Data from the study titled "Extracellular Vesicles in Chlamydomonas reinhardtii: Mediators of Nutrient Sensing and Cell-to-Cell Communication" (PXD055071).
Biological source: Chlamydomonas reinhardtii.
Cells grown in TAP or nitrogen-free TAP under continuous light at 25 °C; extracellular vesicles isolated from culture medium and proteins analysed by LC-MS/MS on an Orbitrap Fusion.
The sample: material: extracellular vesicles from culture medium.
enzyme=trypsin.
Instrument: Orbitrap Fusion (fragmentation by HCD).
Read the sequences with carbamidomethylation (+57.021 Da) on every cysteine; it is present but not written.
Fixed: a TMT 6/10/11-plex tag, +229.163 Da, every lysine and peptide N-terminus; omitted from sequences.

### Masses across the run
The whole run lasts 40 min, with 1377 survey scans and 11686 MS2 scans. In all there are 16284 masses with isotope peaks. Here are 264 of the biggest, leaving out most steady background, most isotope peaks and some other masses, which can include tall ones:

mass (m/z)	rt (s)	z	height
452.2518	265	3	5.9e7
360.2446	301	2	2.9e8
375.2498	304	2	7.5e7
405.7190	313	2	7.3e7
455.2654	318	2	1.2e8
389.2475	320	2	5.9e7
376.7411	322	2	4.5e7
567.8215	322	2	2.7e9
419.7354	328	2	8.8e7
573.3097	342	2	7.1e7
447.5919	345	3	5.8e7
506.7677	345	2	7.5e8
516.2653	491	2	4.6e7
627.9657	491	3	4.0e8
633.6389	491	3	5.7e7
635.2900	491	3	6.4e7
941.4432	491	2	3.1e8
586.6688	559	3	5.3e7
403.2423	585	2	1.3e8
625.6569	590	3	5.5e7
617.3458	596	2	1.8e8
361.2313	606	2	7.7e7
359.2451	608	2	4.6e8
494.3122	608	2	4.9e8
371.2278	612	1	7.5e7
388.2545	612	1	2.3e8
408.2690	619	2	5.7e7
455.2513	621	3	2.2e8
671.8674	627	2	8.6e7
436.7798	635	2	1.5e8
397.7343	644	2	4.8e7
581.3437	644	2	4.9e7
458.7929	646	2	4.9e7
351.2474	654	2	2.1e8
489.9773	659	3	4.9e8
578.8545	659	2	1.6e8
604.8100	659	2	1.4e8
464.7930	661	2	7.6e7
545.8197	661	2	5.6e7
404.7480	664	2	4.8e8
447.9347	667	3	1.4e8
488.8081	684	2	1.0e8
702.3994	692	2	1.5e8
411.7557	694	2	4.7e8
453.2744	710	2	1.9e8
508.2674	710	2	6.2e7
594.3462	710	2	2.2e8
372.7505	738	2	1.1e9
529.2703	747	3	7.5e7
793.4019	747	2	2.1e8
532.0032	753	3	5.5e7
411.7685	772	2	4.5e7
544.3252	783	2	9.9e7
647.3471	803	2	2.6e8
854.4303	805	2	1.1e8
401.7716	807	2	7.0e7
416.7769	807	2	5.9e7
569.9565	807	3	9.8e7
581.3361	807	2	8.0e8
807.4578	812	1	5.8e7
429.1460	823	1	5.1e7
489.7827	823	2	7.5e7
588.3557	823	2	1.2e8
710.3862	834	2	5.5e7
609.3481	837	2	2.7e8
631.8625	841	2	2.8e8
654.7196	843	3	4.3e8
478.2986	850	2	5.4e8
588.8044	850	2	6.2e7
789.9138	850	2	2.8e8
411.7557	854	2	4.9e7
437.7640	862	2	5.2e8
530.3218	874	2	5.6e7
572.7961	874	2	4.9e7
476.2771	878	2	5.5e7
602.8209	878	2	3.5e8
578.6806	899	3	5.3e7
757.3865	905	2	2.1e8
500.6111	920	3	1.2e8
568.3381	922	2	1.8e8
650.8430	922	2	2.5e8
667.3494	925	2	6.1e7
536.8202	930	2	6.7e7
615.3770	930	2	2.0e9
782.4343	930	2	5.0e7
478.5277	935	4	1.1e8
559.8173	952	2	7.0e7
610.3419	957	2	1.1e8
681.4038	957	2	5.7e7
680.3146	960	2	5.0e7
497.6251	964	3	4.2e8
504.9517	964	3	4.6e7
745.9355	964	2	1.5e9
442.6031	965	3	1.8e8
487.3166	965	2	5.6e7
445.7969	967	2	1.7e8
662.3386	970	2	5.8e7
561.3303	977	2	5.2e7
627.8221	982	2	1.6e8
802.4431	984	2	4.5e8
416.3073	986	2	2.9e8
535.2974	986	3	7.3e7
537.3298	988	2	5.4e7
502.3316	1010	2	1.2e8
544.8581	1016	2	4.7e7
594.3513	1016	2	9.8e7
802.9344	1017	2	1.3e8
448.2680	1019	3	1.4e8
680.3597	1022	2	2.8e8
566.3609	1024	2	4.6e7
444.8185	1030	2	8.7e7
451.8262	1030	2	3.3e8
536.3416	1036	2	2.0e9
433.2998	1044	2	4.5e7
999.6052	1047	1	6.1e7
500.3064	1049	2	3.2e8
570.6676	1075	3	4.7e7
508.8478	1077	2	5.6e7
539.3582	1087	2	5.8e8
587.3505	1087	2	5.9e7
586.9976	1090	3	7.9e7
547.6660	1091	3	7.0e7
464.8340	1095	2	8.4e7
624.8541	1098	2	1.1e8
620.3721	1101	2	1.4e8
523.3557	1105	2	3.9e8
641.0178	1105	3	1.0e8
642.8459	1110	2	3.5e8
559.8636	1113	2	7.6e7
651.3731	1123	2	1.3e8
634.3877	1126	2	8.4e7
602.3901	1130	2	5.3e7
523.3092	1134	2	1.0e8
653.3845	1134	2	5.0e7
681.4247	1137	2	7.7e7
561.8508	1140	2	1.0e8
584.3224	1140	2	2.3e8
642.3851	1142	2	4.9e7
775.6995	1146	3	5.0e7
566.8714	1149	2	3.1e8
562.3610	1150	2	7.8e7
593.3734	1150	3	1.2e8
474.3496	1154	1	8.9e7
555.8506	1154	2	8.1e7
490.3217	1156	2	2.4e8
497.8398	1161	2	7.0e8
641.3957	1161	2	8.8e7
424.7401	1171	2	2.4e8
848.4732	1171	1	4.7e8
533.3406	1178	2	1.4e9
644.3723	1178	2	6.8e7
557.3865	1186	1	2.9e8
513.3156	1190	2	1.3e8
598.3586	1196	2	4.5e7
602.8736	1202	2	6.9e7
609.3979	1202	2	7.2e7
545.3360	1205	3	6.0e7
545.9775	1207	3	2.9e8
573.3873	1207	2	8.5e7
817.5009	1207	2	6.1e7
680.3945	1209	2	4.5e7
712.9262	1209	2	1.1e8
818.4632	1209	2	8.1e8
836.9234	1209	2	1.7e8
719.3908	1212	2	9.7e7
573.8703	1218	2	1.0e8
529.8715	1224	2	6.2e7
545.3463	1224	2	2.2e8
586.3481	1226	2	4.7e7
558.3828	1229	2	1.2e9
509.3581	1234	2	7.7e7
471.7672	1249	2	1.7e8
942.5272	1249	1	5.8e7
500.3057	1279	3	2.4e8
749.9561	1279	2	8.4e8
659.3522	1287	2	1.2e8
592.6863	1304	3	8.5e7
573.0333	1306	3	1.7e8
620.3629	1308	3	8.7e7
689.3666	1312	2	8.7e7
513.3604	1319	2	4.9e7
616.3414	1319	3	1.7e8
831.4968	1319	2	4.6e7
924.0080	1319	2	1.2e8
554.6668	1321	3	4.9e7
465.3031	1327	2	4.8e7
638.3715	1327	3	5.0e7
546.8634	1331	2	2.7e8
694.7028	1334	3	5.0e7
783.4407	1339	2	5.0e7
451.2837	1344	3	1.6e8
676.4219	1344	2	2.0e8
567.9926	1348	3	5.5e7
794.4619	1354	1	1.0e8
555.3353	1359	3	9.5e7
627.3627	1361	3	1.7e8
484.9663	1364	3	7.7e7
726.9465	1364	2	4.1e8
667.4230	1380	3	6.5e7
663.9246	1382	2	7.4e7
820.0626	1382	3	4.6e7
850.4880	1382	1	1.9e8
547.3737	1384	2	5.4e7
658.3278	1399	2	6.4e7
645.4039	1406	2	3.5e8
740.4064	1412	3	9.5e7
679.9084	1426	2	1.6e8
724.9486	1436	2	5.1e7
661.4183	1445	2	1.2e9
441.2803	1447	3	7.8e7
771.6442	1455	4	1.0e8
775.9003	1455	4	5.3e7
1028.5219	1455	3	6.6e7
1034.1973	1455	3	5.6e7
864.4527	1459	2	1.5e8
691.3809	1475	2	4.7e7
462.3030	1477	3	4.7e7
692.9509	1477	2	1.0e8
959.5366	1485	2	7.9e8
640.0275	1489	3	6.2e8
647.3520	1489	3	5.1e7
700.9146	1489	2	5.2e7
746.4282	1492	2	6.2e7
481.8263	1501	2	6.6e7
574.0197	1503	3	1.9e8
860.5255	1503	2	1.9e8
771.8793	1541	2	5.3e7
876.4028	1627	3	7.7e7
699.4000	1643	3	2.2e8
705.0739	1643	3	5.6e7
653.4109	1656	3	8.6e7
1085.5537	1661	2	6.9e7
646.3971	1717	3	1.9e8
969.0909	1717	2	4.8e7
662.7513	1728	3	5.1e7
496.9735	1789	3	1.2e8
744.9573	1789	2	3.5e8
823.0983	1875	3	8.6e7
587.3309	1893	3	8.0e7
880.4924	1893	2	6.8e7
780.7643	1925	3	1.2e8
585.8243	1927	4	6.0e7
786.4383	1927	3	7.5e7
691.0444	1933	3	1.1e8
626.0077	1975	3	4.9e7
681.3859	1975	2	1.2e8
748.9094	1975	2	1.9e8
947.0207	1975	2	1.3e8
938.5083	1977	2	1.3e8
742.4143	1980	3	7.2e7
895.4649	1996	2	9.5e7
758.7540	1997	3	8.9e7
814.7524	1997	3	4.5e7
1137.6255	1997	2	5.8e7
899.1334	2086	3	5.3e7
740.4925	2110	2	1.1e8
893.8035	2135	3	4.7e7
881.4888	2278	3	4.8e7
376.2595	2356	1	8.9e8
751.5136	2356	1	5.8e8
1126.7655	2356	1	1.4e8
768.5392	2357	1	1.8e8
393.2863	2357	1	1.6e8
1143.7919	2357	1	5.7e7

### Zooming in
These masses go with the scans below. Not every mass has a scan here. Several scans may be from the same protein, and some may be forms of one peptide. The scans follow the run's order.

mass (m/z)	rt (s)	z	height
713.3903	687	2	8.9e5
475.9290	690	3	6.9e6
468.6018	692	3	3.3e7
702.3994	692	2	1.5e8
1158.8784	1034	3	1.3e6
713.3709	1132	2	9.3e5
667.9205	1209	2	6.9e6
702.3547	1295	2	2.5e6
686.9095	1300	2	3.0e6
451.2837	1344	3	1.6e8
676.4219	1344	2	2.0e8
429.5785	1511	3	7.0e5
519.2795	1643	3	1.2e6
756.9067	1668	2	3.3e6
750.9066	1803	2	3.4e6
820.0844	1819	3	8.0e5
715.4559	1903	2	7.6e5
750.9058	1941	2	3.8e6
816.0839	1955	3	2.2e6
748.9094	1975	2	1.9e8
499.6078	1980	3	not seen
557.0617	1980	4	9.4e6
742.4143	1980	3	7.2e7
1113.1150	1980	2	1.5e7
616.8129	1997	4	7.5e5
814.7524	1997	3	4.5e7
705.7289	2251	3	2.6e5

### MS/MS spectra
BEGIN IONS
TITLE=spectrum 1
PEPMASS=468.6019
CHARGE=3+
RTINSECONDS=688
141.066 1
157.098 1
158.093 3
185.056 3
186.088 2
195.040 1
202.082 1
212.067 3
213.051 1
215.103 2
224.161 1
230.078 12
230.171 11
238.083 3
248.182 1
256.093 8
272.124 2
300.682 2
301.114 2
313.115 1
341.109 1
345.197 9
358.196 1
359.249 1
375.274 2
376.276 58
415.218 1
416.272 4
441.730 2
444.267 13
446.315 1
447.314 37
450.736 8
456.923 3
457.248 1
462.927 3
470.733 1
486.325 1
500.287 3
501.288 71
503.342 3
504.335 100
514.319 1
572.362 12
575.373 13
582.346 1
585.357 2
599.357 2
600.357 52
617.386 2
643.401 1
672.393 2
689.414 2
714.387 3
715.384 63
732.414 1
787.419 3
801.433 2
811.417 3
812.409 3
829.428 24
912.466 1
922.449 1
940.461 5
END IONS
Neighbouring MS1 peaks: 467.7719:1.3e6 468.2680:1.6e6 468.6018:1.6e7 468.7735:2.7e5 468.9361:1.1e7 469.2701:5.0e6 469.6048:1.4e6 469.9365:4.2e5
Sequences that fit: {"DVGVDNAGAK": "99%"}
Peak labels: 504.335 is y3 | 501.288 is b3 | 715.384 is b5 | 376.276 is y1 | 600.357 is b4 | 447.314 is y2 | 829.428 is b6 | 575.373 is y4 | 444.267 is b2 | 572.362 is a4 | 230.078 is internal DN | 230.171 is whole tag | 345.197 is b1 | 940.461 is b8-NH3 | 416.272 is a2 | 158.093 is internal NA-CO | 462.927 is parent-NH3^3 | 787.419 is y6-NH3 | 811.417 is b6-H2O | 801.433 is a6 | 186.088 is internal NA | 689.414 is y5 | 672.393 is y5-NH3 | 215.103 is internal VD | 272.124 is internal GVD | 301.114 is internal DNA | 224.161 is y2^2 | 486.325 is y3-H2O | 202.082 is internal DN-CO | 582.346 is b4-H2O | 359.249 is y1-NH3 | 157.098 is internal VG

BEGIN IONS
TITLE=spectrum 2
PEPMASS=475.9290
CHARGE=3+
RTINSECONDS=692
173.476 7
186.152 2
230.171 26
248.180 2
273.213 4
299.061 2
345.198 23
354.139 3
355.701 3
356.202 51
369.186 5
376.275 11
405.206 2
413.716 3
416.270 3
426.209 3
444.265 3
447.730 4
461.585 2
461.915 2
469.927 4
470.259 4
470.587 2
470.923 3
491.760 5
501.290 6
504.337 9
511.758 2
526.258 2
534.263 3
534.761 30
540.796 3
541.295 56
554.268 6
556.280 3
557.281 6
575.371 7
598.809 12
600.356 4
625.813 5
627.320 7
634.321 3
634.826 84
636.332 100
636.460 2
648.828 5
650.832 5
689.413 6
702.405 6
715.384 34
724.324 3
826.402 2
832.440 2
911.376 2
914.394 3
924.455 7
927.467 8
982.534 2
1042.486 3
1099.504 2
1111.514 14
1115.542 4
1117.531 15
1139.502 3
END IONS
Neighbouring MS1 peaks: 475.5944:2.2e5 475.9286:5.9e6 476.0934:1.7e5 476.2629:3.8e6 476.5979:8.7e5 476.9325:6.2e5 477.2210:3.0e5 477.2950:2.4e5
Relative to scan 1, this peptide measures about 21.98 Da heavier. Recurring here: that scan's b1, b2, b3, b4, y1, y3, y4 and y5.
Sequences that fit: {"DVGVDNAGAK with a sodium ion in place of a proton (+21.982 Da); the site is not settled": "90%"}
Peak labels: 541.295 is y9^2 | 230.171 is whole tag | 345.198 is b1 | 376.275 is y1 | 504.337 is y3 | 575.371 is y4 | 689.413 is y5 | 501.290 is b3 | 491.760 is y8^2 | 470.259 is parent-NH3^3 | 600.356 is b4 | 469.927 is parent-H2O^3 | 416.270 is a2 | 413.716 is y6^2 | 444.265 is b2 | 405.206 is y6-NH3^2

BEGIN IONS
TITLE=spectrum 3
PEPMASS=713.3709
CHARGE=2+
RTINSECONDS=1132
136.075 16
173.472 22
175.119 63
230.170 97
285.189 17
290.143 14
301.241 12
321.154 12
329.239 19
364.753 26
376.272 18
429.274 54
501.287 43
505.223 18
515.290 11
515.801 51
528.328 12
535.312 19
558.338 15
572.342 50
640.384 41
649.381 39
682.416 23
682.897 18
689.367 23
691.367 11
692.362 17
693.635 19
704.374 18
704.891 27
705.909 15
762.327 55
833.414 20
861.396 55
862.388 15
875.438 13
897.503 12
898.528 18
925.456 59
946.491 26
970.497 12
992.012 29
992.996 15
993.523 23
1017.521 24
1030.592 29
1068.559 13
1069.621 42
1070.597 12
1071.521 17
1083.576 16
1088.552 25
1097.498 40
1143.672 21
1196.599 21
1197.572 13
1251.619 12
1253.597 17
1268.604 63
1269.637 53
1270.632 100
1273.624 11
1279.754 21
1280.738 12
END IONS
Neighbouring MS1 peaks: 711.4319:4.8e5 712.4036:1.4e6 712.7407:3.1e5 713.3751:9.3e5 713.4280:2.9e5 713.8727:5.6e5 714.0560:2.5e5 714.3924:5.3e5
Sequences that fit: {"VGDSTWAAAYR": "99%"}
Peak labels: 230.170 is whole tag | 175.119 is y1 | 925.456 is y8 | 501.287 is b3 | 1097.498 is y10 | 946.491 is b7 | 1088.552 is b9 | 1017.521 is b8 | 689.367 is b5 | 329.239 is b1 | 136.075 is Imm-Y | 875.438 is b6 | 301.241 is a1 | 1251.619 is b10 | 321.154 is y2-NH3

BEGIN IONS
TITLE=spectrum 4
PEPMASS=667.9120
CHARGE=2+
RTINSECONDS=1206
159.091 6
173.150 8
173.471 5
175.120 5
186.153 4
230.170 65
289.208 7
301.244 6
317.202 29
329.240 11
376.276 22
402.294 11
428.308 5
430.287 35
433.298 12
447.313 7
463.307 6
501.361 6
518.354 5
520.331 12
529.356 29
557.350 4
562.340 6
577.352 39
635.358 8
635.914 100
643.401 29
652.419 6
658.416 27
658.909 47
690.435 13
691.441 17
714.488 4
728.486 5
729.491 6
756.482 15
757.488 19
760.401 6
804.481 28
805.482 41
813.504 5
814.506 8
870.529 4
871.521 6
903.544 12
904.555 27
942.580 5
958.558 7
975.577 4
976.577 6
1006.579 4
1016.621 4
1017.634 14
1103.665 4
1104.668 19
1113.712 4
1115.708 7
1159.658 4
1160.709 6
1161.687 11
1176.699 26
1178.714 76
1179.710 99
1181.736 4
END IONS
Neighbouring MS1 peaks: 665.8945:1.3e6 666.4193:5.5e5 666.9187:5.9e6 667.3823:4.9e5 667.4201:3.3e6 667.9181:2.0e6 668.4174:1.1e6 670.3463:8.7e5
Sequences that fit: {"VVEM[+15.9949]LAAK": "99%"}
Peak labels: 635.914 is parent-CH4SO^2 | 230.170 is whole tag | 658.909 is parent-H2O^2 | 430.287 is y2-NH3 | 529.356 is a3 | 376.276 is y1 | 329.240 is b1 | 447.313 is y2 | 301.244 is a1 | 428.308 is b2 | 942.580 is y7-CH4SO | 518.354 is y3 | 557.350 is b3 | 1006.579 is y7

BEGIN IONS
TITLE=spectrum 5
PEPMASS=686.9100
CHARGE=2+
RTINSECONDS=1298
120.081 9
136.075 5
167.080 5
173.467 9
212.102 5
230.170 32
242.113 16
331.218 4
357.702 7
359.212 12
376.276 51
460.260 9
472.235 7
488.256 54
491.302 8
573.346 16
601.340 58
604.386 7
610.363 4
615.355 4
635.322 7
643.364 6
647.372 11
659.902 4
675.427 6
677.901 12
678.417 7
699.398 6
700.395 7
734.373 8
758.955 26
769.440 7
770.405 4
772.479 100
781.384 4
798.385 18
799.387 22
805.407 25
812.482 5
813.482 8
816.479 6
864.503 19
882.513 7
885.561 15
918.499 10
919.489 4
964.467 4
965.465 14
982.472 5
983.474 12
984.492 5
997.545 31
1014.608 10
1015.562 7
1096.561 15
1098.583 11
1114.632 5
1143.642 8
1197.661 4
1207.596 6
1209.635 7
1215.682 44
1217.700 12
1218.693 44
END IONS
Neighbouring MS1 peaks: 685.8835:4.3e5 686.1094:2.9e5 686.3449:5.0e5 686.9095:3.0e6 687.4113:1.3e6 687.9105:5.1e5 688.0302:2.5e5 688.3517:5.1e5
Sequences that fit: {"EEIPALDK": "99%"}
Peak labels: 772.479 is y5 | 601.340 is b3 | 488.256 is b2 | 376.276 is y1 | 230.170 is whole tag | 997.545 is b7 | 864.503 is b6-H2O | 573.346 is a3 | 885.561 is y6 | 359.212 is b1 | 677.901 is parent-H2O^2 | 1014.608 is y7 | 460.260 is a2 | 491.302 is y2 | 769.440 is b5 | 604.386 is y3 | 882.513 is b6 | 675.427 is y4 | 331.218 is a1

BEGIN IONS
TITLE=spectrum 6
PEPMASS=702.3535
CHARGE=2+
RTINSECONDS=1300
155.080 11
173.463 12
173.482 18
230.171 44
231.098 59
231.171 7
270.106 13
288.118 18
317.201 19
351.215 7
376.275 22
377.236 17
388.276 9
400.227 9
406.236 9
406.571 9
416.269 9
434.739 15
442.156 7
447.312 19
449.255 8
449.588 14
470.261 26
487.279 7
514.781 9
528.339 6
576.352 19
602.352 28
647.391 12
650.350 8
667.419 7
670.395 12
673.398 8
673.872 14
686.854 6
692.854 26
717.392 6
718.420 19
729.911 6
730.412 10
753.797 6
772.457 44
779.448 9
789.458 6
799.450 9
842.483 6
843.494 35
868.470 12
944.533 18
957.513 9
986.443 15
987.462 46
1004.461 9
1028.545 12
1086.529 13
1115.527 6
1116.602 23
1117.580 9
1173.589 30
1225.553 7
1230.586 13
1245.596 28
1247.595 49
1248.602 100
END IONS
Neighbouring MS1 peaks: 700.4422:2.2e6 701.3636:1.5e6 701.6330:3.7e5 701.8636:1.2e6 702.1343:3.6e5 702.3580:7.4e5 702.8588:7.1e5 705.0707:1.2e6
Sequences that fit: {"FPQVAATGDGPD": "99%"}
Peak labels: 231.098 is y2 | 230.171 is whole tag | 772.457 is b5 | 843.494 is b6 | 1173.589 is b10 | 602.352 is b3 | 1116.602 is b9 | 944.533 is b7 | 288.118 is y3 | 377.236 is b1 | 270.106 is y3-H2O | 442.156 is y5-H2O

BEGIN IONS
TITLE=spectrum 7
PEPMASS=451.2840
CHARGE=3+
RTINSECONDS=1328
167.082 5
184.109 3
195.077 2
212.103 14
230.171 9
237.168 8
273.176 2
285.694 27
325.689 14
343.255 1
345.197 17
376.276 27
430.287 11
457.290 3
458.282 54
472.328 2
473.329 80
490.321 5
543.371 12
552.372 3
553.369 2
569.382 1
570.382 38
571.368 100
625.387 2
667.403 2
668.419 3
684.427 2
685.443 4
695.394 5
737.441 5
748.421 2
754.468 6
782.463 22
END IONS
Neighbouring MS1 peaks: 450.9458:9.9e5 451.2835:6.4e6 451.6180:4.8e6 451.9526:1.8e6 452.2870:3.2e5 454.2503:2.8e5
Sequences that fit: {"DLLPNPPK": "99%"}
Peak labels: 571.368 is b3 | 473.329 is y2 | 458.282 is b2 | 570.382 is y3 | 376.276 is y1 | 285.694 is y3^2 | 782.463 is b5 | 345.197 is b1 | 212.103 is internal PN | 543.371 is a3 | 430.287 is a2 | 230.171 is whole tag | 237.168 is y2^2 | 754.468 is a5 | 668.419 is b4 | 552.372 is y3-H2O | 184.109 is internal PN-CO | 684.427 is y4 | 667.403 is y4-NH3

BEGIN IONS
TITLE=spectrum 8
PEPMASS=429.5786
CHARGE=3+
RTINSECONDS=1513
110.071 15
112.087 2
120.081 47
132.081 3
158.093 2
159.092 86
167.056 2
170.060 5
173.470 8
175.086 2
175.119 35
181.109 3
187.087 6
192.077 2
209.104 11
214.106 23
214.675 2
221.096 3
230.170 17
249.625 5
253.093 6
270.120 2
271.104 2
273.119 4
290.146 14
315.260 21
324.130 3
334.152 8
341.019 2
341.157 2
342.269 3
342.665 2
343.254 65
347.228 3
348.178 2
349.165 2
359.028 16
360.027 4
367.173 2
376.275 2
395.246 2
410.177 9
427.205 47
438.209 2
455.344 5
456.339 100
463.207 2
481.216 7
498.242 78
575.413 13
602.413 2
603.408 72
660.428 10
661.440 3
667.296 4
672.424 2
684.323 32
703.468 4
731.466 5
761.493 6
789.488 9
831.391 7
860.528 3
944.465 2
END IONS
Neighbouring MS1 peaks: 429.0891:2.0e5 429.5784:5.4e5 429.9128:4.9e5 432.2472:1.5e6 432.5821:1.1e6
Sequences that fit: {"IIFWAHDR": "99%"}
Peak labels: 456.339 is b2 | 159.092 is Imm-W | 498.242 is y4 | 603.408 is b3 | 343.254 is b1 | 120.081 is Imm-F | 427.205 is y3 | 175.119 is y1 | 684.323 is y5 | 214.106 is y3^2 | 315.260 is a1 | 230.170 is whole tag | 110.071 is Imm-H | 290.146 is y2 | 575.413 is a3 | 209.104 is internal AH | 410.177 is y3-NH3 | 789.488 is b4 | 334.152 is y5-NH3^2 | 831.391 is y6 | 481.216 is y4-NH3 | 253.093 is internal HD | 761.493 is a4 | 249.625 is y4^2 | 273.119 is y2-NH3 | 667.296 is y5-NH3 | 181.109 is internal AH-CO | 324.130 is internal AHD | 860.528 is b5 | 342.665 is y5^2 | 158.093 is y1-NH3 | 112.087 is Imm-R-NH3

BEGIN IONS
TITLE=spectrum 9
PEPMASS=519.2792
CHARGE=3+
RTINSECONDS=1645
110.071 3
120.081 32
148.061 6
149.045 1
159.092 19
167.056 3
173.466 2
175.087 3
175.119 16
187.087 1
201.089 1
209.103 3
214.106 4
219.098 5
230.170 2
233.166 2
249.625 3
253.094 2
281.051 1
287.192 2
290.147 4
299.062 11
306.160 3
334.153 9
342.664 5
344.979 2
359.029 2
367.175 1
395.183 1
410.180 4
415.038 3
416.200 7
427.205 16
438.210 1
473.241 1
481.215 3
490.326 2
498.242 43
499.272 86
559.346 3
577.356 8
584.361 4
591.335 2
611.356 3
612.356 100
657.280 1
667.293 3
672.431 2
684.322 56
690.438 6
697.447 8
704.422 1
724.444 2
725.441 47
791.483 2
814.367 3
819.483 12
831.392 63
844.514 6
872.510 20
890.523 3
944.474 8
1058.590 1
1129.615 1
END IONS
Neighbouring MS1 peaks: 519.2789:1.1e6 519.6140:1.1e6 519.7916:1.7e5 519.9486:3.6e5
Compared with scan 8, the neutral mass is about 269.10 Da heavier. Shared peaks include that scan's y2, y3, y3^2, y4, y4^2, y5, y5^2 and y6. Moved by the same mass: scan 8's b1 to 612.356 (b4 here), b2 to 725.441 (b5 here), b3 to 872.510 (b6 here), b4 to 1058.590 (b7 here).
Sequences that fit: {"GPDIIFWAHDR": "99%"}
Peak labels: 612.356 is b4 | 499.272 is b3 | 831.392 is y6 | 684.322 is y5 | 725.441 is b5 | 498.242 is y4 | 120.081 is Imm-F | 872.510 is b6 | 159.092 is Imm-W | 427.205 is y3 | 175.119 is y1 | 334.153 is y5-NH3^2 | 697.447 is a5 | 944.474 is y7 | 416.200 is y6^2 | 844.514 is a6 | 342.664 is y5^2 | 584.361 is a4 | 410.180 is y3-NH3 | 214.106 is y3^2 | 290.147 is y2 | 814.367 is y6-NH3 | 481.215 is y4-NH3 | 110.071 is Imm-H | 667.293 is y5-NH3 | 209.103 is internal AH | 249.625 is y4^2 | 287.192 is b1 | 230.170 is whole tag | 253.094 is internal HD | 395.183 is internal WAH | 1058.590 is b7

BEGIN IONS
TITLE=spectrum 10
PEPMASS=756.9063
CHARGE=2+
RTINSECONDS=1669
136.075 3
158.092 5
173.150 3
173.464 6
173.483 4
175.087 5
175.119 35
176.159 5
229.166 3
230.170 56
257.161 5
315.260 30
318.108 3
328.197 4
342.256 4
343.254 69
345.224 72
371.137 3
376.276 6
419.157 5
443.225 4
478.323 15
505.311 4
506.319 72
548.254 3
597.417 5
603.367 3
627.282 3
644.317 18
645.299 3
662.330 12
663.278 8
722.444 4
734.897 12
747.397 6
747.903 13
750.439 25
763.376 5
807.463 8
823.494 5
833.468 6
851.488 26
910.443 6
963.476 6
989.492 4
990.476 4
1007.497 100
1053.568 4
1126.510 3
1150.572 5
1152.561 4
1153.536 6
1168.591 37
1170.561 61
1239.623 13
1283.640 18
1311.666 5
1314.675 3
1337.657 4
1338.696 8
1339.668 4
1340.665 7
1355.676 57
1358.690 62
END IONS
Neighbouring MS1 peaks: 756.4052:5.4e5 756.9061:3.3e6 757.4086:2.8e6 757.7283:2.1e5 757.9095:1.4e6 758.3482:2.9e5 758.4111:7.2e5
Sequences that fit: {"LYPFTW[+15.9949]DAVR": "90%"}
Peak labels: 1007.497 is y8 | 506.319 is b2 | 345.224 is y3 | 343.254 is b1 | 1170.561 is y9 | 230.170 is whole tag | 1168.591 is b7 | 175.119 is y1 | 315.260 is a1 | 851.488 is b5 | 750.439 is b4 | 644.317 is y5-H2O | 478.323 is a2 | 1239.623 is b8 | 747.903 is parent-H2O^2 | 662.330 is y5 | 1338.696 is b9 | 663.278 is internal PFTW[+15.9949]D | 1153.536 is y9-NH3 | 910.443 is y7 | 763.376 is y6 | 257.161 is y2-NH3 | 158.092 is y1-NH3 | 419.157 is internal TW[+15.9949]D | 1150.572 is b7-H2O | 823.494 is a5 | 1053.568 is b6 | 990.476 is y8-NH3 | 989.492 is y8-H2O | 722.444 is a4 | 443.225 is y4-NH3 | 328.197 is y3-NH3 | 645.299 is y5-NH3 | 136.075 is Imm-Y | 603.367 is b3 | 548.254 is internal PFTW[+15.9949] | 318.108 is internal W[+15.9949]D

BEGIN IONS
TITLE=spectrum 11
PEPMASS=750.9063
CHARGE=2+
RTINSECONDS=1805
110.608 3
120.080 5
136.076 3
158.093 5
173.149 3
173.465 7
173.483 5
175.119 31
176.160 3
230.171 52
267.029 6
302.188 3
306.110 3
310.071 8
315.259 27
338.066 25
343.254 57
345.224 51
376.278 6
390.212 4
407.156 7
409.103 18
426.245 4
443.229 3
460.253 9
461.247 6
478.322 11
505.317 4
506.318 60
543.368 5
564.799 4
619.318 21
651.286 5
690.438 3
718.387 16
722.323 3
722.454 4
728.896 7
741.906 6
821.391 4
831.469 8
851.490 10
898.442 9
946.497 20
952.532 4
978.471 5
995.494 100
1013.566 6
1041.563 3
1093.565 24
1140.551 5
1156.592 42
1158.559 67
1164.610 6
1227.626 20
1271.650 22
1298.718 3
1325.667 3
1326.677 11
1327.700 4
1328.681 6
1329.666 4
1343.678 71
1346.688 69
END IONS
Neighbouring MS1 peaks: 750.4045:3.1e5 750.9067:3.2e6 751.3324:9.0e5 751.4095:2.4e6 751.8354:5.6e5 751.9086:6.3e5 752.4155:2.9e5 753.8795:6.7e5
Against scan 10, the neutral mass is about 12.00 Da lighter. Shared peaks include scan 10's b1, b2, b5, y1 and y3. Shifted by that mass: that scan's b6 to 1041.563, b7 to 1156.592, b8 to 1227.626, y7 to 898.442, y8 to 995.494.
Sequences that fit: {"LYPFTW[+3.9949]DAVR": "90%"}
Peak labels: 995.494 is y8 | 1158.559 is y9 | 506.318 is b2 | 343.254 is b1 | 230.171 is whole tag | 345.224 is y3 | 1156.592 is b7 | 175.119 is y1 | 315.259 is a1 | 1227.626 is b8 | 478.322 is a2 | 851.490 is b5 | 460.253 is y4 | 898.442 is y7 | 407.156 is internal TW[+3.9949]D | 1013.566 is a6 | 741.906 is parent-H2O^2 | 120.080 is Imm-F | 158.093 is y1-NH3 | 1140.551 is y9-H2O | 978.471 is y8-NH3 | 306.110 is internal W[+3.9949]D | 1041.563 is b6 | 136.076 is Imm-Y | 443.229 is y4-NH3

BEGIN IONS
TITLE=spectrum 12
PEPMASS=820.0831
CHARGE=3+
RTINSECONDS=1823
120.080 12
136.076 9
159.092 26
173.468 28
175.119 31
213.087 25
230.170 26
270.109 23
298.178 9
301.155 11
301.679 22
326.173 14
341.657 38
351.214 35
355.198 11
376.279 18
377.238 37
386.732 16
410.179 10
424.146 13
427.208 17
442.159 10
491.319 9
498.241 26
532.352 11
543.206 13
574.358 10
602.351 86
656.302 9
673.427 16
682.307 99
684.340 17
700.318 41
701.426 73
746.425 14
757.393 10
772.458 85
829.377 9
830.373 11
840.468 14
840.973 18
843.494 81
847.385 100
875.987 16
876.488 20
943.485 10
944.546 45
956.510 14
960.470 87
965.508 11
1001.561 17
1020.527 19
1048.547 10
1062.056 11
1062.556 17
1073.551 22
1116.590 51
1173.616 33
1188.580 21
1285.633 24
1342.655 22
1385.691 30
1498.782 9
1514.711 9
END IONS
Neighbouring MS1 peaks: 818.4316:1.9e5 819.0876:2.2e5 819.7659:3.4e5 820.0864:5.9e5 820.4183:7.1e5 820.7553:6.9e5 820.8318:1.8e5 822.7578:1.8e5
Against scan 9, the neutral mass is about 902.41 Da heavier. Shared peaks include scan 9's y1, y3 and y4.
Sequences that fit: {"FPQVAATGDGPDIIFW[+15.9949]AHDR": "90%"}
Peak labels: 847.385 is y6 | 682.307 is y5-H2O | 960.470 is y7 | 602.351 is b3 | 772.458 is b5 | 843.494 is b6 | 701.426 is b4 | 1116.590 is b9 | 944.546 is b7 | 700.318 is y5 | 341.657 is y5-H2O^2 | 377.238 is b1 | 1173.616 is b10 | 175.119 is y1 | 1385.691 is b12 | 159.092 is Imm-W | 230.170 is whole tag | 498.241 is y4 | 213.087 is internal PD | 1285.633 is y10 | 270.109 is internal DGP | 1342.655 is y11 | 1073.551 is y8 | 1188.580 is y9 | 1001.561 is b8 | 427.208 is y3 | 673.427 is a4 | 326.173 is internal PDI | 120.080 is Imm-F | 410.179 is y3-NH3 | 574.358 is a3 | 1498.782 is b13 | 829.377 is y6-H2O | 1514.711 is y13

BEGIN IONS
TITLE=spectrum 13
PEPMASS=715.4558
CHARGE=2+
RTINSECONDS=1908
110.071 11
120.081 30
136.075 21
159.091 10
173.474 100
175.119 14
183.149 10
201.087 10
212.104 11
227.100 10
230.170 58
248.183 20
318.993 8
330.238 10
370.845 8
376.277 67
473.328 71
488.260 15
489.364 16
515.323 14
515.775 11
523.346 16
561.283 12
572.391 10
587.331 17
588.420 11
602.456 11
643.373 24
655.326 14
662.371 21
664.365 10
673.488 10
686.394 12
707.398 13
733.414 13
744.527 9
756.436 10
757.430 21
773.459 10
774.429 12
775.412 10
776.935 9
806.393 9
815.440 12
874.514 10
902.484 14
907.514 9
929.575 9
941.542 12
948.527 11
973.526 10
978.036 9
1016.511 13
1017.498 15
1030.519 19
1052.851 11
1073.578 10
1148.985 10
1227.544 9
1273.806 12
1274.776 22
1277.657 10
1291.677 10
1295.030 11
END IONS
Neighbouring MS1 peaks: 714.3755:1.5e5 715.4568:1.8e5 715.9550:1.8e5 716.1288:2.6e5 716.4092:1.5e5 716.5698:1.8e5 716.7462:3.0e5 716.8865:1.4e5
Sequences that fit: {"EEVVAALLK": "98%"}
Peak labels: 376.277 is y1 | 230.170 is whole tag | 757.430 is b5 | 587.331 is b3 | 489.364 is y2 | 488.260 is b2 | 686.394 is b4 | 941.542 is b7 | 602.456 is y3 | 673.488 is y4 | 744.527 is y5

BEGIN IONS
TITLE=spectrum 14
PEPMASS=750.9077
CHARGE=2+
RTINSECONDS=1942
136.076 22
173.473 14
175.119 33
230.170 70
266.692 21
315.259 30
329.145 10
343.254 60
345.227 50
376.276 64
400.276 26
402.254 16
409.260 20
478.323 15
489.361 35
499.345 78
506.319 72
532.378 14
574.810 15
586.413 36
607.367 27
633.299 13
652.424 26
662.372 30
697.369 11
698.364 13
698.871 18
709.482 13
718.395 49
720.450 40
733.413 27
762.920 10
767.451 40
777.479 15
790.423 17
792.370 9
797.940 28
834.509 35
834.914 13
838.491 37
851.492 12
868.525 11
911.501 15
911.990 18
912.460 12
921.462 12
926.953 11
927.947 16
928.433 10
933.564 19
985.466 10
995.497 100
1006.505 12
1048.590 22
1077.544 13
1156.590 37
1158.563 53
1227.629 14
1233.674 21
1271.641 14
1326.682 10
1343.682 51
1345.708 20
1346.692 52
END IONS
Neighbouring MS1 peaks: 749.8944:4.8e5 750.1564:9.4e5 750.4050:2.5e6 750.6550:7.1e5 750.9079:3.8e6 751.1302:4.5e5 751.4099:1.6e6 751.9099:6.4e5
Same precursor as scan 11, but 2 min later. Shared peaks include that scan's b2, b5, b7, b8, y1, y3, y8 and y9.
Sequences that fit: {"LYPFTW[+3.9949]DAVR": "85%"}
Peak labels: 995.497 is y8 | 506.319 is b2 | 230.170 is whole tag | 343.254 is b1 | 1158.563 is y9 | 345.227 is y3 | 1156.590 is b7 | 175.119 is y1 | 315.259 is a1 | 136.076 is Imm-Y | 478.323 is a2 | 1227.629 is b8 | 633.299 is y5-NH3 | 851.492 is b5

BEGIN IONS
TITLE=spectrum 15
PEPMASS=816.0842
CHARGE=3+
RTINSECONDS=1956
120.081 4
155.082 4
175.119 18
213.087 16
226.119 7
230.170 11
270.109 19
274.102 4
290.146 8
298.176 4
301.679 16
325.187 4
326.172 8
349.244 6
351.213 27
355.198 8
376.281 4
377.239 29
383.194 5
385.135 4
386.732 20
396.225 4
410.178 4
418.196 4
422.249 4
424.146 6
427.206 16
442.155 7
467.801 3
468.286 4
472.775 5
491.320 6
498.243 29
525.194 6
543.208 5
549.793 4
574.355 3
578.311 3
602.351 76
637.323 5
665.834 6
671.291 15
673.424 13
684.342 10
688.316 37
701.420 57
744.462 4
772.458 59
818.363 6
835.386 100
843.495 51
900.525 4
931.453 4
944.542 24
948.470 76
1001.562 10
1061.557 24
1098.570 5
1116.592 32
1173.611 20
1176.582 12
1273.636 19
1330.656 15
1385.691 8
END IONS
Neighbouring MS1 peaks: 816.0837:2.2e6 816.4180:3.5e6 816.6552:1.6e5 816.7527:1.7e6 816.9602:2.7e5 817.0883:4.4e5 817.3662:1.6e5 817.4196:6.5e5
Relative to scan 12, the neutral mass is about 12.00 Da lighter. The peaks in common include that scan's b7, b8, b9, b10, b12, y1, y3 and y4. Moved by the same mass: scan 12's y5 to 688.316, y6 to 835.386, y7 to 948.470, y8 to 1061.557, y9 to 1176.582.
Sequences that fit: {"FPQVAATGDGPDIIFW[+3.9949]AHDR": "90%"}
Peak labels: 835.386 is y6 | 602.351 is b3 | 948.470 is y7 | 772.458 is b5 | 701.420 is b4 | 843.495 is b6 | 688.316 is y5 | 1116.592 is b9 | 377.239 is b1 | 498.243 is y4 | 1061.557 is y8 | 944.542 is b7 | 1173.611 is b10 | 1273.636 is y10 | 270.109 is internal DGP | 175.119 is y1 | 213.087 is internal PD | 427.206 is y3 | 1330.656 is y11 | 671.291 is y5-NH3 | 673.424 is a4 | 1176.582 is y9 | 230.170 is whole tag | 1001.562 is b8 | 326.172 is internal PDI | 1385.691 is b12 | 290.146 is y2 | 226.119 is internal PQ | 818.363 is y6-NH3 | 665.834 is y11^2 | 349.244 is a1 | 383.194 is internal GPDI | 637.323 is y10^2 | 1098.570 is b9-H2O | 325.187 is internal PQV | 120.081 is Imm-F | 744.462 is a5 | 418.196 is y6^2 | 410.178 is y3-NH3 | 274.102 is internal TGD | 385.135 is internal DGPD | 396.225 is internal PQVA | 155.082 is internal GP | 574.355 is a3

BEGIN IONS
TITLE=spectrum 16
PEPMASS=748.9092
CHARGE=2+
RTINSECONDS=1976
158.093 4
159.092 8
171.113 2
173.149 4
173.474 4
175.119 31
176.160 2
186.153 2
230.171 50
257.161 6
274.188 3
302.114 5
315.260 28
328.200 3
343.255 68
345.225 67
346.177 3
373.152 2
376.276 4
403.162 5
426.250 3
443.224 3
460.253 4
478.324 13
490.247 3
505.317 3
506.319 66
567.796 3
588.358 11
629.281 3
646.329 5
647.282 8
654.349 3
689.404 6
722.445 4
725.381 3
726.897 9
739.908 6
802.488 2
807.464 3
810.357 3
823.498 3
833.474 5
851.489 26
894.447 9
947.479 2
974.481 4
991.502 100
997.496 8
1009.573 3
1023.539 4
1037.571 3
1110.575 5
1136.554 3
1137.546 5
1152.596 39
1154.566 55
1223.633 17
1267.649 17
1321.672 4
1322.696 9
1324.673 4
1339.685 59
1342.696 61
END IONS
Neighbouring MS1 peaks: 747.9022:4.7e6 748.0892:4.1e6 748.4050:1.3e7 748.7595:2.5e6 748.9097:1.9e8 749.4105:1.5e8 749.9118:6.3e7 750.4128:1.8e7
Compared with scan 11, the neutral mass is about 3.99 Da lighter. Shared peaks include that scan's b1, b2, b5, y1, y3 and y4. Shifted by that mass: scan 11's b6 to 1037.571, b7 to 1152.596, b8 to 1223.633, y7 to 894.447, y8 to 991.502.
Sequences that fit: {"LYPFTWDAVR": "99%"}
Peak labels: 991.502 is y8 | 343.255 is b1 | 345.225 is y3 | 506.319 is b2 | 1154.566 is y9 | 230.171 is whole tag | 1152.596 is b7 | 175.119 is y1 | 315.260 is a1 | 851.489 is b5 | 1223.633 is b8 | 478.324 is a2 | 1322.696 is b9 | 894.447 is y7 | 159.092 is Imm-W | 647.282 is internal PFTWD | 739.908 is parent-H2O^2 | 257.161 is y2-NH3 | 833.474 is b5-H2O | 646.329 is y5 | 302.114 is internal WD | 403.162 is internal TWD | 1137.546 is y9-NH3 | 158.093 is y1-NH3 | 974.481 is y8-NH3 | 460.253 is y4 | 1037.571 is b6 | 328.200 is y3-NH3 | 823.498 is a5 | 1136.554 is y9-H2O | 443.224 is y4-NH3 | 346.177 is internal PFT | 1009.573 is a6 | 274.188 is y2 | 373.152 is internal WDA | 171.113 is internal AV

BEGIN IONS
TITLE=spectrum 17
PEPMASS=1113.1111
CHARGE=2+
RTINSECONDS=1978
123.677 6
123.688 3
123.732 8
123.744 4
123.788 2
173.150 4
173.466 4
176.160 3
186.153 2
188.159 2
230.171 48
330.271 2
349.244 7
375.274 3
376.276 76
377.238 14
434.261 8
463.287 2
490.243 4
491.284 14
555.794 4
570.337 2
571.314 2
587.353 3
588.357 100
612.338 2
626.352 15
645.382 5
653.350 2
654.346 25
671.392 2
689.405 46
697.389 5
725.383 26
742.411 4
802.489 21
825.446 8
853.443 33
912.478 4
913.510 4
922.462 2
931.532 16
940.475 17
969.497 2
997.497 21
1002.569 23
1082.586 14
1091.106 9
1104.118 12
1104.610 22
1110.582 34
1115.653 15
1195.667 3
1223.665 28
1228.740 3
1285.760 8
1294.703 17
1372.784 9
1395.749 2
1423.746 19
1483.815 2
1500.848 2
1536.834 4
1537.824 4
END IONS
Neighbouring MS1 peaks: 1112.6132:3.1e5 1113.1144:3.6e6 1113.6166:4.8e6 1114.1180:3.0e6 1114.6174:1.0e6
Sequences that fit: {"FGGYAQSGLLAEITPDK": "99%"}
Peak labels: 588.357 is y3 | 376.276 is y1 | 230.171 is whole tag | 689.405 is y4 | 1110.582 is b9 | 853.443 is b6 | 1223.665 is b10 | 725.383 is b5 | 654.346 is b4 | 1002.569 is y7 | 1104.610 is parent-NH3^2 | 802.489 is y5 | 997.497 is b8 | 1423.746 is b12 | 940.475 is b7 | 1294.703 is b11 | 931.532 is y6 | 1115.653 is y8 | 626.352 is a4 | 1082.586 is a9 | 377.238 is b1 | 491.284 is b3 | 1104.118 is parent-H2O^2 | 1372.784 is y11 | 825.446 is a6 | 1285.760 is y10 | 434.261 is b2 | 349.244 is a1 | 697.389 is a5 | 912.478 is a7 | 742.411 is y12-NH3^2 | 1536.834 is b13 | 1228.740 is y9 | 1195.667 is a10 | 1395.749 is a12 | 463.287 is a3 | 969.497 is a8 | 1483.815 is y12-NH3 | 671.392 is y4-H2O | 1500.848 is y12 | 922.462 is b7-H2O

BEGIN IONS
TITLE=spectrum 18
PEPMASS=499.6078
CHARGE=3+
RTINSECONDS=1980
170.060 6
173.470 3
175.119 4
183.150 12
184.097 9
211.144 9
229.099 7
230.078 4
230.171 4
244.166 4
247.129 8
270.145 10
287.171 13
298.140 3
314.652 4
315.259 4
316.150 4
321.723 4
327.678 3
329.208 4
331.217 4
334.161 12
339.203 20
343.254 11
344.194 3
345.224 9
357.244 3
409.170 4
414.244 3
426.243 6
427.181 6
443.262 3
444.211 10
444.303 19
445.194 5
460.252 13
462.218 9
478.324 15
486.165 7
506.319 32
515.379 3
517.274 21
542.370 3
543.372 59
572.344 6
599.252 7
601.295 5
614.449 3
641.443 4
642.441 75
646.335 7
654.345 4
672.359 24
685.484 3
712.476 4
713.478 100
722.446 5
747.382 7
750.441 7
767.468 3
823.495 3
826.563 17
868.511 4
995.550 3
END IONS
Same neutral mass as scan 16, in a different charge state and at about the same time. Shared peaks include scan 16's b1, b2, y1, y3, y4 and y5.
Sequences that fit: {"LYPFTWDAVR": "99%"}
Peak labels: 506.319 is b2 | 478.324 is a2 | 460.252 is y4 | 343.254 is b1 | 345.224 is y3 | 750.441 is b4 | 747.382 is y6 | 646.335 is y5 | 722.446 is a4 | 175.119 is y1 | 315.259 is a1 | 230.171 is whole tag

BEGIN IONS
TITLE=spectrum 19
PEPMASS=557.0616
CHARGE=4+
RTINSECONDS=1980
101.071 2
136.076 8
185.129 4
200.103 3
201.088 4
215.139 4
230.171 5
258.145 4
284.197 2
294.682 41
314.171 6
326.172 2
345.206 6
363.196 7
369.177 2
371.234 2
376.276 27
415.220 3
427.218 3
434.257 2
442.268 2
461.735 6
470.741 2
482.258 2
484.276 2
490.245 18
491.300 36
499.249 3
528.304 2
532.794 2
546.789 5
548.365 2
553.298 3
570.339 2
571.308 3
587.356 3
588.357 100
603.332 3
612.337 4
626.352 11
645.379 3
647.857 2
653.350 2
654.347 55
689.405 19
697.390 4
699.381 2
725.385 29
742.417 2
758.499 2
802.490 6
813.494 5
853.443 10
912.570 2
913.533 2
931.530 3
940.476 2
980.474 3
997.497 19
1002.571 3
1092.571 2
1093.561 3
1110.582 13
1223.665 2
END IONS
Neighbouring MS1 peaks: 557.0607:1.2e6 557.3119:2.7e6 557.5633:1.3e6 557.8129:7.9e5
Same neutral mass as scan 17, at another charge and at about the same time. Recurring here: scan 17's b9, b10, y1, y3, y4, y5, y6 and y7.
Sequences that fit: {"FGGYAQSGLLAEITPDK": "99%"}
Peak labels: 588.357 is y3 | 654.347 is b4 | 294.682 is y3^2 | 491.300 is y2 | 725.385 is b5 | 376.276 is y1 | 689.405 is y4 | 997.497 is b8 | 1110.582 is b9 | 626.352 is a4 | 853.443 is b6 | 136.076 is Imm-Y | 345.206 is y4^2 | 802.490 is y5 | 314.171 is internal LAE | 230.171 is whole tag | 258.145 is internal SGL | 201.088 is internal AE | 697.390 is a5 | 215.139 is internal IT | 185.129 is internal LA | 200.103 is internal AQ | 931.530 is y6 | 427.218 is internal ITPD | 1002.571 is y7 | 980.474 is b8-NH3 | 415.220 is internal AEIT | 1093.561 is b9-NH3 | 742.417 is y12-NH3^2 | 1223.665 is b10 | 940.476 is b7 | 284.197 is internal GLL | 1092.571 is b9-H2O | 101.071 is Imm-Q | 434.257 is b2

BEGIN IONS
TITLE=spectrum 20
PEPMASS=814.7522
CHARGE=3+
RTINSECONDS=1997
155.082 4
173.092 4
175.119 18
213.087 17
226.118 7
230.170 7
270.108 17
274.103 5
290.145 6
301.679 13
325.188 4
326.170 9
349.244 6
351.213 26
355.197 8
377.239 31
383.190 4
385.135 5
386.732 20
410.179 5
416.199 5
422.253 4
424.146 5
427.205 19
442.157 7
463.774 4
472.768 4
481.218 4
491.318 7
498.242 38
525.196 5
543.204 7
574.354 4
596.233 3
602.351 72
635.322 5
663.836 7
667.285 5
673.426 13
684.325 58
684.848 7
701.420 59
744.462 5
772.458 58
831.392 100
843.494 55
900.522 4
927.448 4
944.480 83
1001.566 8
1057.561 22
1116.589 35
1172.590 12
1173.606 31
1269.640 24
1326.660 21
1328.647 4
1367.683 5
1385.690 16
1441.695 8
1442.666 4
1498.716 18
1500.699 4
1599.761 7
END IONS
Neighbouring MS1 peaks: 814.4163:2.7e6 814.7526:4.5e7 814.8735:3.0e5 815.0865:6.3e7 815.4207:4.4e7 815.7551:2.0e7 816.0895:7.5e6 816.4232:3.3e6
Against scan 15, this peptide measures about 4.00 Da lighter. Recurring here: that scan's b8, b9, b10, b12, y1, y2, y3 and y4. Moved by the same mass, divided by the ion's charge: scan 15's y5 to 684.325, y6 to 831.392, y6^2 to 416.199, y7 to 944.480, y8 to 1057.561.
Sequences that fit: {"FPQVAATGDGPDIIFWAHDR": "99%"}
Peak labels: 831.392 is y6 | 944.480 is y7 | 602.351 is b3 | 701.420 is b4 | 772.458 is b5 | 684.325 is y5 | 843.494 is b6 | 498.242 is y4 | 1116.589 is b9 | 1173.606 is b10 | 377.239 is b1 | 1269.640 is y10 | 1057.561 is y8 | 1326.660 is y11 | 427.205 is y3 | 1498.716 is y13 | 175.119 is y1 | 270.108 is internal DGP | 213.087 is internal PD | 1385.690 is b12 | 673.426 is a4 | 1172.590 is y9 | 326.170 is internal PDI | 1001.566 is b8 | 1441.695 is y12 | 226.118 is internal PQ | 230.170 is whole tag | 1599.761 is y14 | 663.836 is y11^2 | 290.145 is y2 | 349.244 is a1 | 274.103 is internal TGD | 1367.683 is b12-H2O | 744.462 is a5 | 385.135 is internal DGPD | 410.179 is y3-NH3 | 635.322 is y10^2 | 416.199 is y6^2 | 574.354 is a3 | 481.218 is y4-NH3 | 927.448 is y7-NH3 | 383.190 is internal GPDI | 325.188 is internal PQV | 155.082 is internal GP | 173.092 is internal AT

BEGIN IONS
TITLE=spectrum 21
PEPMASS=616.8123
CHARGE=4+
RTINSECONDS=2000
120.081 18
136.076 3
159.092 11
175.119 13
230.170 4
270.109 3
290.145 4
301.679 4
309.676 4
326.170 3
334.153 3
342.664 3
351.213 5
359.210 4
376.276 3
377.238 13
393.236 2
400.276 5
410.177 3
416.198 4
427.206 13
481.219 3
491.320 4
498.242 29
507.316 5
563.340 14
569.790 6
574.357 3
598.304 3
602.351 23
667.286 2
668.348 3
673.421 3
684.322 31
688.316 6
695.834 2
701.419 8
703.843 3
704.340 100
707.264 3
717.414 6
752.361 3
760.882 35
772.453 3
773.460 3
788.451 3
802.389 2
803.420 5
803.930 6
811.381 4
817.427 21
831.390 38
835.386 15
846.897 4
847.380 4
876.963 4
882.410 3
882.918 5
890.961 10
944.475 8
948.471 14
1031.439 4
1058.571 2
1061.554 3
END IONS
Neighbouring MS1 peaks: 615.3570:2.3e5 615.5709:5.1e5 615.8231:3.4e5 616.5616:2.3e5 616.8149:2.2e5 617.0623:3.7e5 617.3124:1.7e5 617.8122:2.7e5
Relative to scan 20, this peptide measures about 21.99 Da heavier. Recurring here: scan 20's y1, y2, y3, y4, y5, y6, y6^2 and y7.
Sequences that fit: {"FPQVAATGDGPDIIFWAHDR with a sodium ion in place of a proton (+21.982 Da); the site is not settled": "90%"}
Peak labels: 831.390 is y6 | 684.322 is y5 | 498.242 is y4 | 602.351 is b3 | 120.081 is Imm-F | 377.238 is b1 | 427.206 is y3 | 175.119 is y1 | 159.092 is Imm-W | 944.475 is y7 | 701.419 is b4 | 882.918 is y16^2 M+1 | 846.897 is y15^2 | 230.170 is whole tag | 290.145 is y2 | 416.198 is y6^2 | 882.410 is y16^2 | 342.664 is y5^2 | 574.357 is a3 | 270.109 is internal GPD | 773.460 is b5 M+1 | 772.453 is b5 | 481.219 is y4-NH3 | 410.177 is y3-NH3 | 326.170 is internal PDI | 673.421 is a4 | 334.153 is y5-NH3^2

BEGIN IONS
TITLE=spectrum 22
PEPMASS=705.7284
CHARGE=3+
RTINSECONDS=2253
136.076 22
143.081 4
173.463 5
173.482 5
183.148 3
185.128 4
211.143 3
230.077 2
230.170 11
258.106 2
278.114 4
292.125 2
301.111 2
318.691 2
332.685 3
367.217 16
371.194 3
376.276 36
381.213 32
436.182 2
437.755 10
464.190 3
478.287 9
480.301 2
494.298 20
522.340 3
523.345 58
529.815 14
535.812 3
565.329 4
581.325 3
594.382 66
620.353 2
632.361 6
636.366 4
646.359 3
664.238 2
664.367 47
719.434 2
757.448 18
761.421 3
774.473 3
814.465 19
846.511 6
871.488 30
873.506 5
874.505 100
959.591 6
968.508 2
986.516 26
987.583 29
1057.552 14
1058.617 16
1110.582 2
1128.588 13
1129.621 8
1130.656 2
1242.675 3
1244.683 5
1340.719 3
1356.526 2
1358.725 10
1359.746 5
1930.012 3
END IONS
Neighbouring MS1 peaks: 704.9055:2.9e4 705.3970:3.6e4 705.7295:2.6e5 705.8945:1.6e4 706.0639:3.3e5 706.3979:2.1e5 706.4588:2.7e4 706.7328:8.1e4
Sequences that fit: {"FTWPLIAADGGYAFK": "99%"}
Peak labels: 874.505 is b5 | 594.382 is y3 | 523.345 is y2 | 664.367 is b3 | 376.276 is y1 | 871.488 is y6 | 987.583 is b6 | 986.516 is y7 | 136.076 is Imm-Y | 814.465 is y5 | 757.448 is y4 | 1058.617 is b7 | 1057.552 is y8 | 1128.588 is y9 | 230.170 is whole tag | 1358.725 is b11 | 478.287 is b2 | 846.511 is a5 | 959.591 is a6 | 1244.683 is b9 | 636.366 is a3 | 278.114 is internal GGY | 143.081 is internal AA | 185.128 is internal IA | 371.194 is internal IAAD | 1340.719 is b11-H2O | 183.148 is internal PL-CO | 211.143 is internal PL | 646.359 is b3-H2O | 761.421 is b4 | 258.106 is internal AAD | 230.077 is internal DGG | 1110.582 is y9-H2O | 968.508 is y7-H2O

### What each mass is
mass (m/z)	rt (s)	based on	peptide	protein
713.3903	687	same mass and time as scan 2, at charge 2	DVGVDNAGAK, carrying a sodium ion in place of a proton (+21.982 Da) at an undetermined site	malE
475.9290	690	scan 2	DVGVDNAGAK plus a sodium ion in place of a proton (+21.982 Da), site not determined	malE
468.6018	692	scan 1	DVGVDNAGAK	malE
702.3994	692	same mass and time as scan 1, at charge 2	DVGVDNAGAK	malE
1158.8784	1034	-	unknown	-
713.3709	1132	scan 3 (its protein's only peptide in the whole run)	VGDSTWAAAYR	Fungal lipase-type domain-containing protein (A0A2K3DE69) (rests on one peptide)
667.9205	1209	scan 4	VVEM[+15.9949]LAAK	Uncharacterized protein (A0A2K3CS38)
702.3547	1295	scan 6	FPQVAATGDGPD	malE
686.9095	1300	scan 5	EEIPALDK	malE
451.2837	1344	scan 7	DLLPNPPK	malE
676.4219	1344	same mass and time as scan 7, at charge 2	DLLPNPPK	malE
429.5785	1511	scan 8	IIFWAHDR	malE
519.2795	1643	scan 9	GPDIIFWAHDR	malE
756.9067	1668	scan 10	LYPFTW[+15.9949]DAVR	malE
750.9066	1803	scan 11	LYPFTW[+3.9949]DAVR	malE
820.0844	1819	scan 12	FPQVAATGDGPDIIFW[+15.9949]AHDR	malE
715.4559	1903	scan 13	EEVVAALLK	Uncharacterized protein (A0A2K3CS38)
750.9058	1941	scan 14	LYPFTW[+3.9949]DAVR	malE
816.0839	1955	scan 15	FPQVAATGDGPDIIFW[+3.9949]AHDR	malE
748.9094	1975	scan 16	LYPFTWDAVR	malE
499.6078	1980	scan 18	LYPFTWDAVR	malE
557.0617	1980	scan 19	FGGYAQSGLLAEITPDK	malE
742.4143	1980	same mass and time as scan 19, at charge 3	FGGYAQSGLLAEITPDK	malE
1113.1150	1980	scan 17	FGGYAQSGLLAEITPDK	malE
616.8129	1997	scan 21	FPQVAATGDGPDIIFWAHDR with a sodium ion in place of a proton (+21.982 Da) (unlocalised)	malE
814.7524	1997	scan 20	FPQVAATGDGPDIIFWAHDR	malE
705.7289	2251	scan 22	FTWPLIAADGGYAFK	malE

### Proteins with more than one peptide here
- Scans 1, 2, 5, 6, 7, 8, 9, 10, 11, 12, 14, 15, 16, 17, 18, 19, 20, 21 and 22: 10 peptides of Maltose/maltodextrin-binding periplasmic protein (malE, P0AEX9, Escherichia coli). These scans cover residues 73-109, 115-124, 146-153, 156-163, 182-196 and 206-215 of its 396 residues.
- Scans 4 and 13: 2 peptides of Uncharacterized protein (CHLRE_17g746697v5, A0A2K3CS38). These scans cover residues 456-464 and 491-498 of its 504 residues.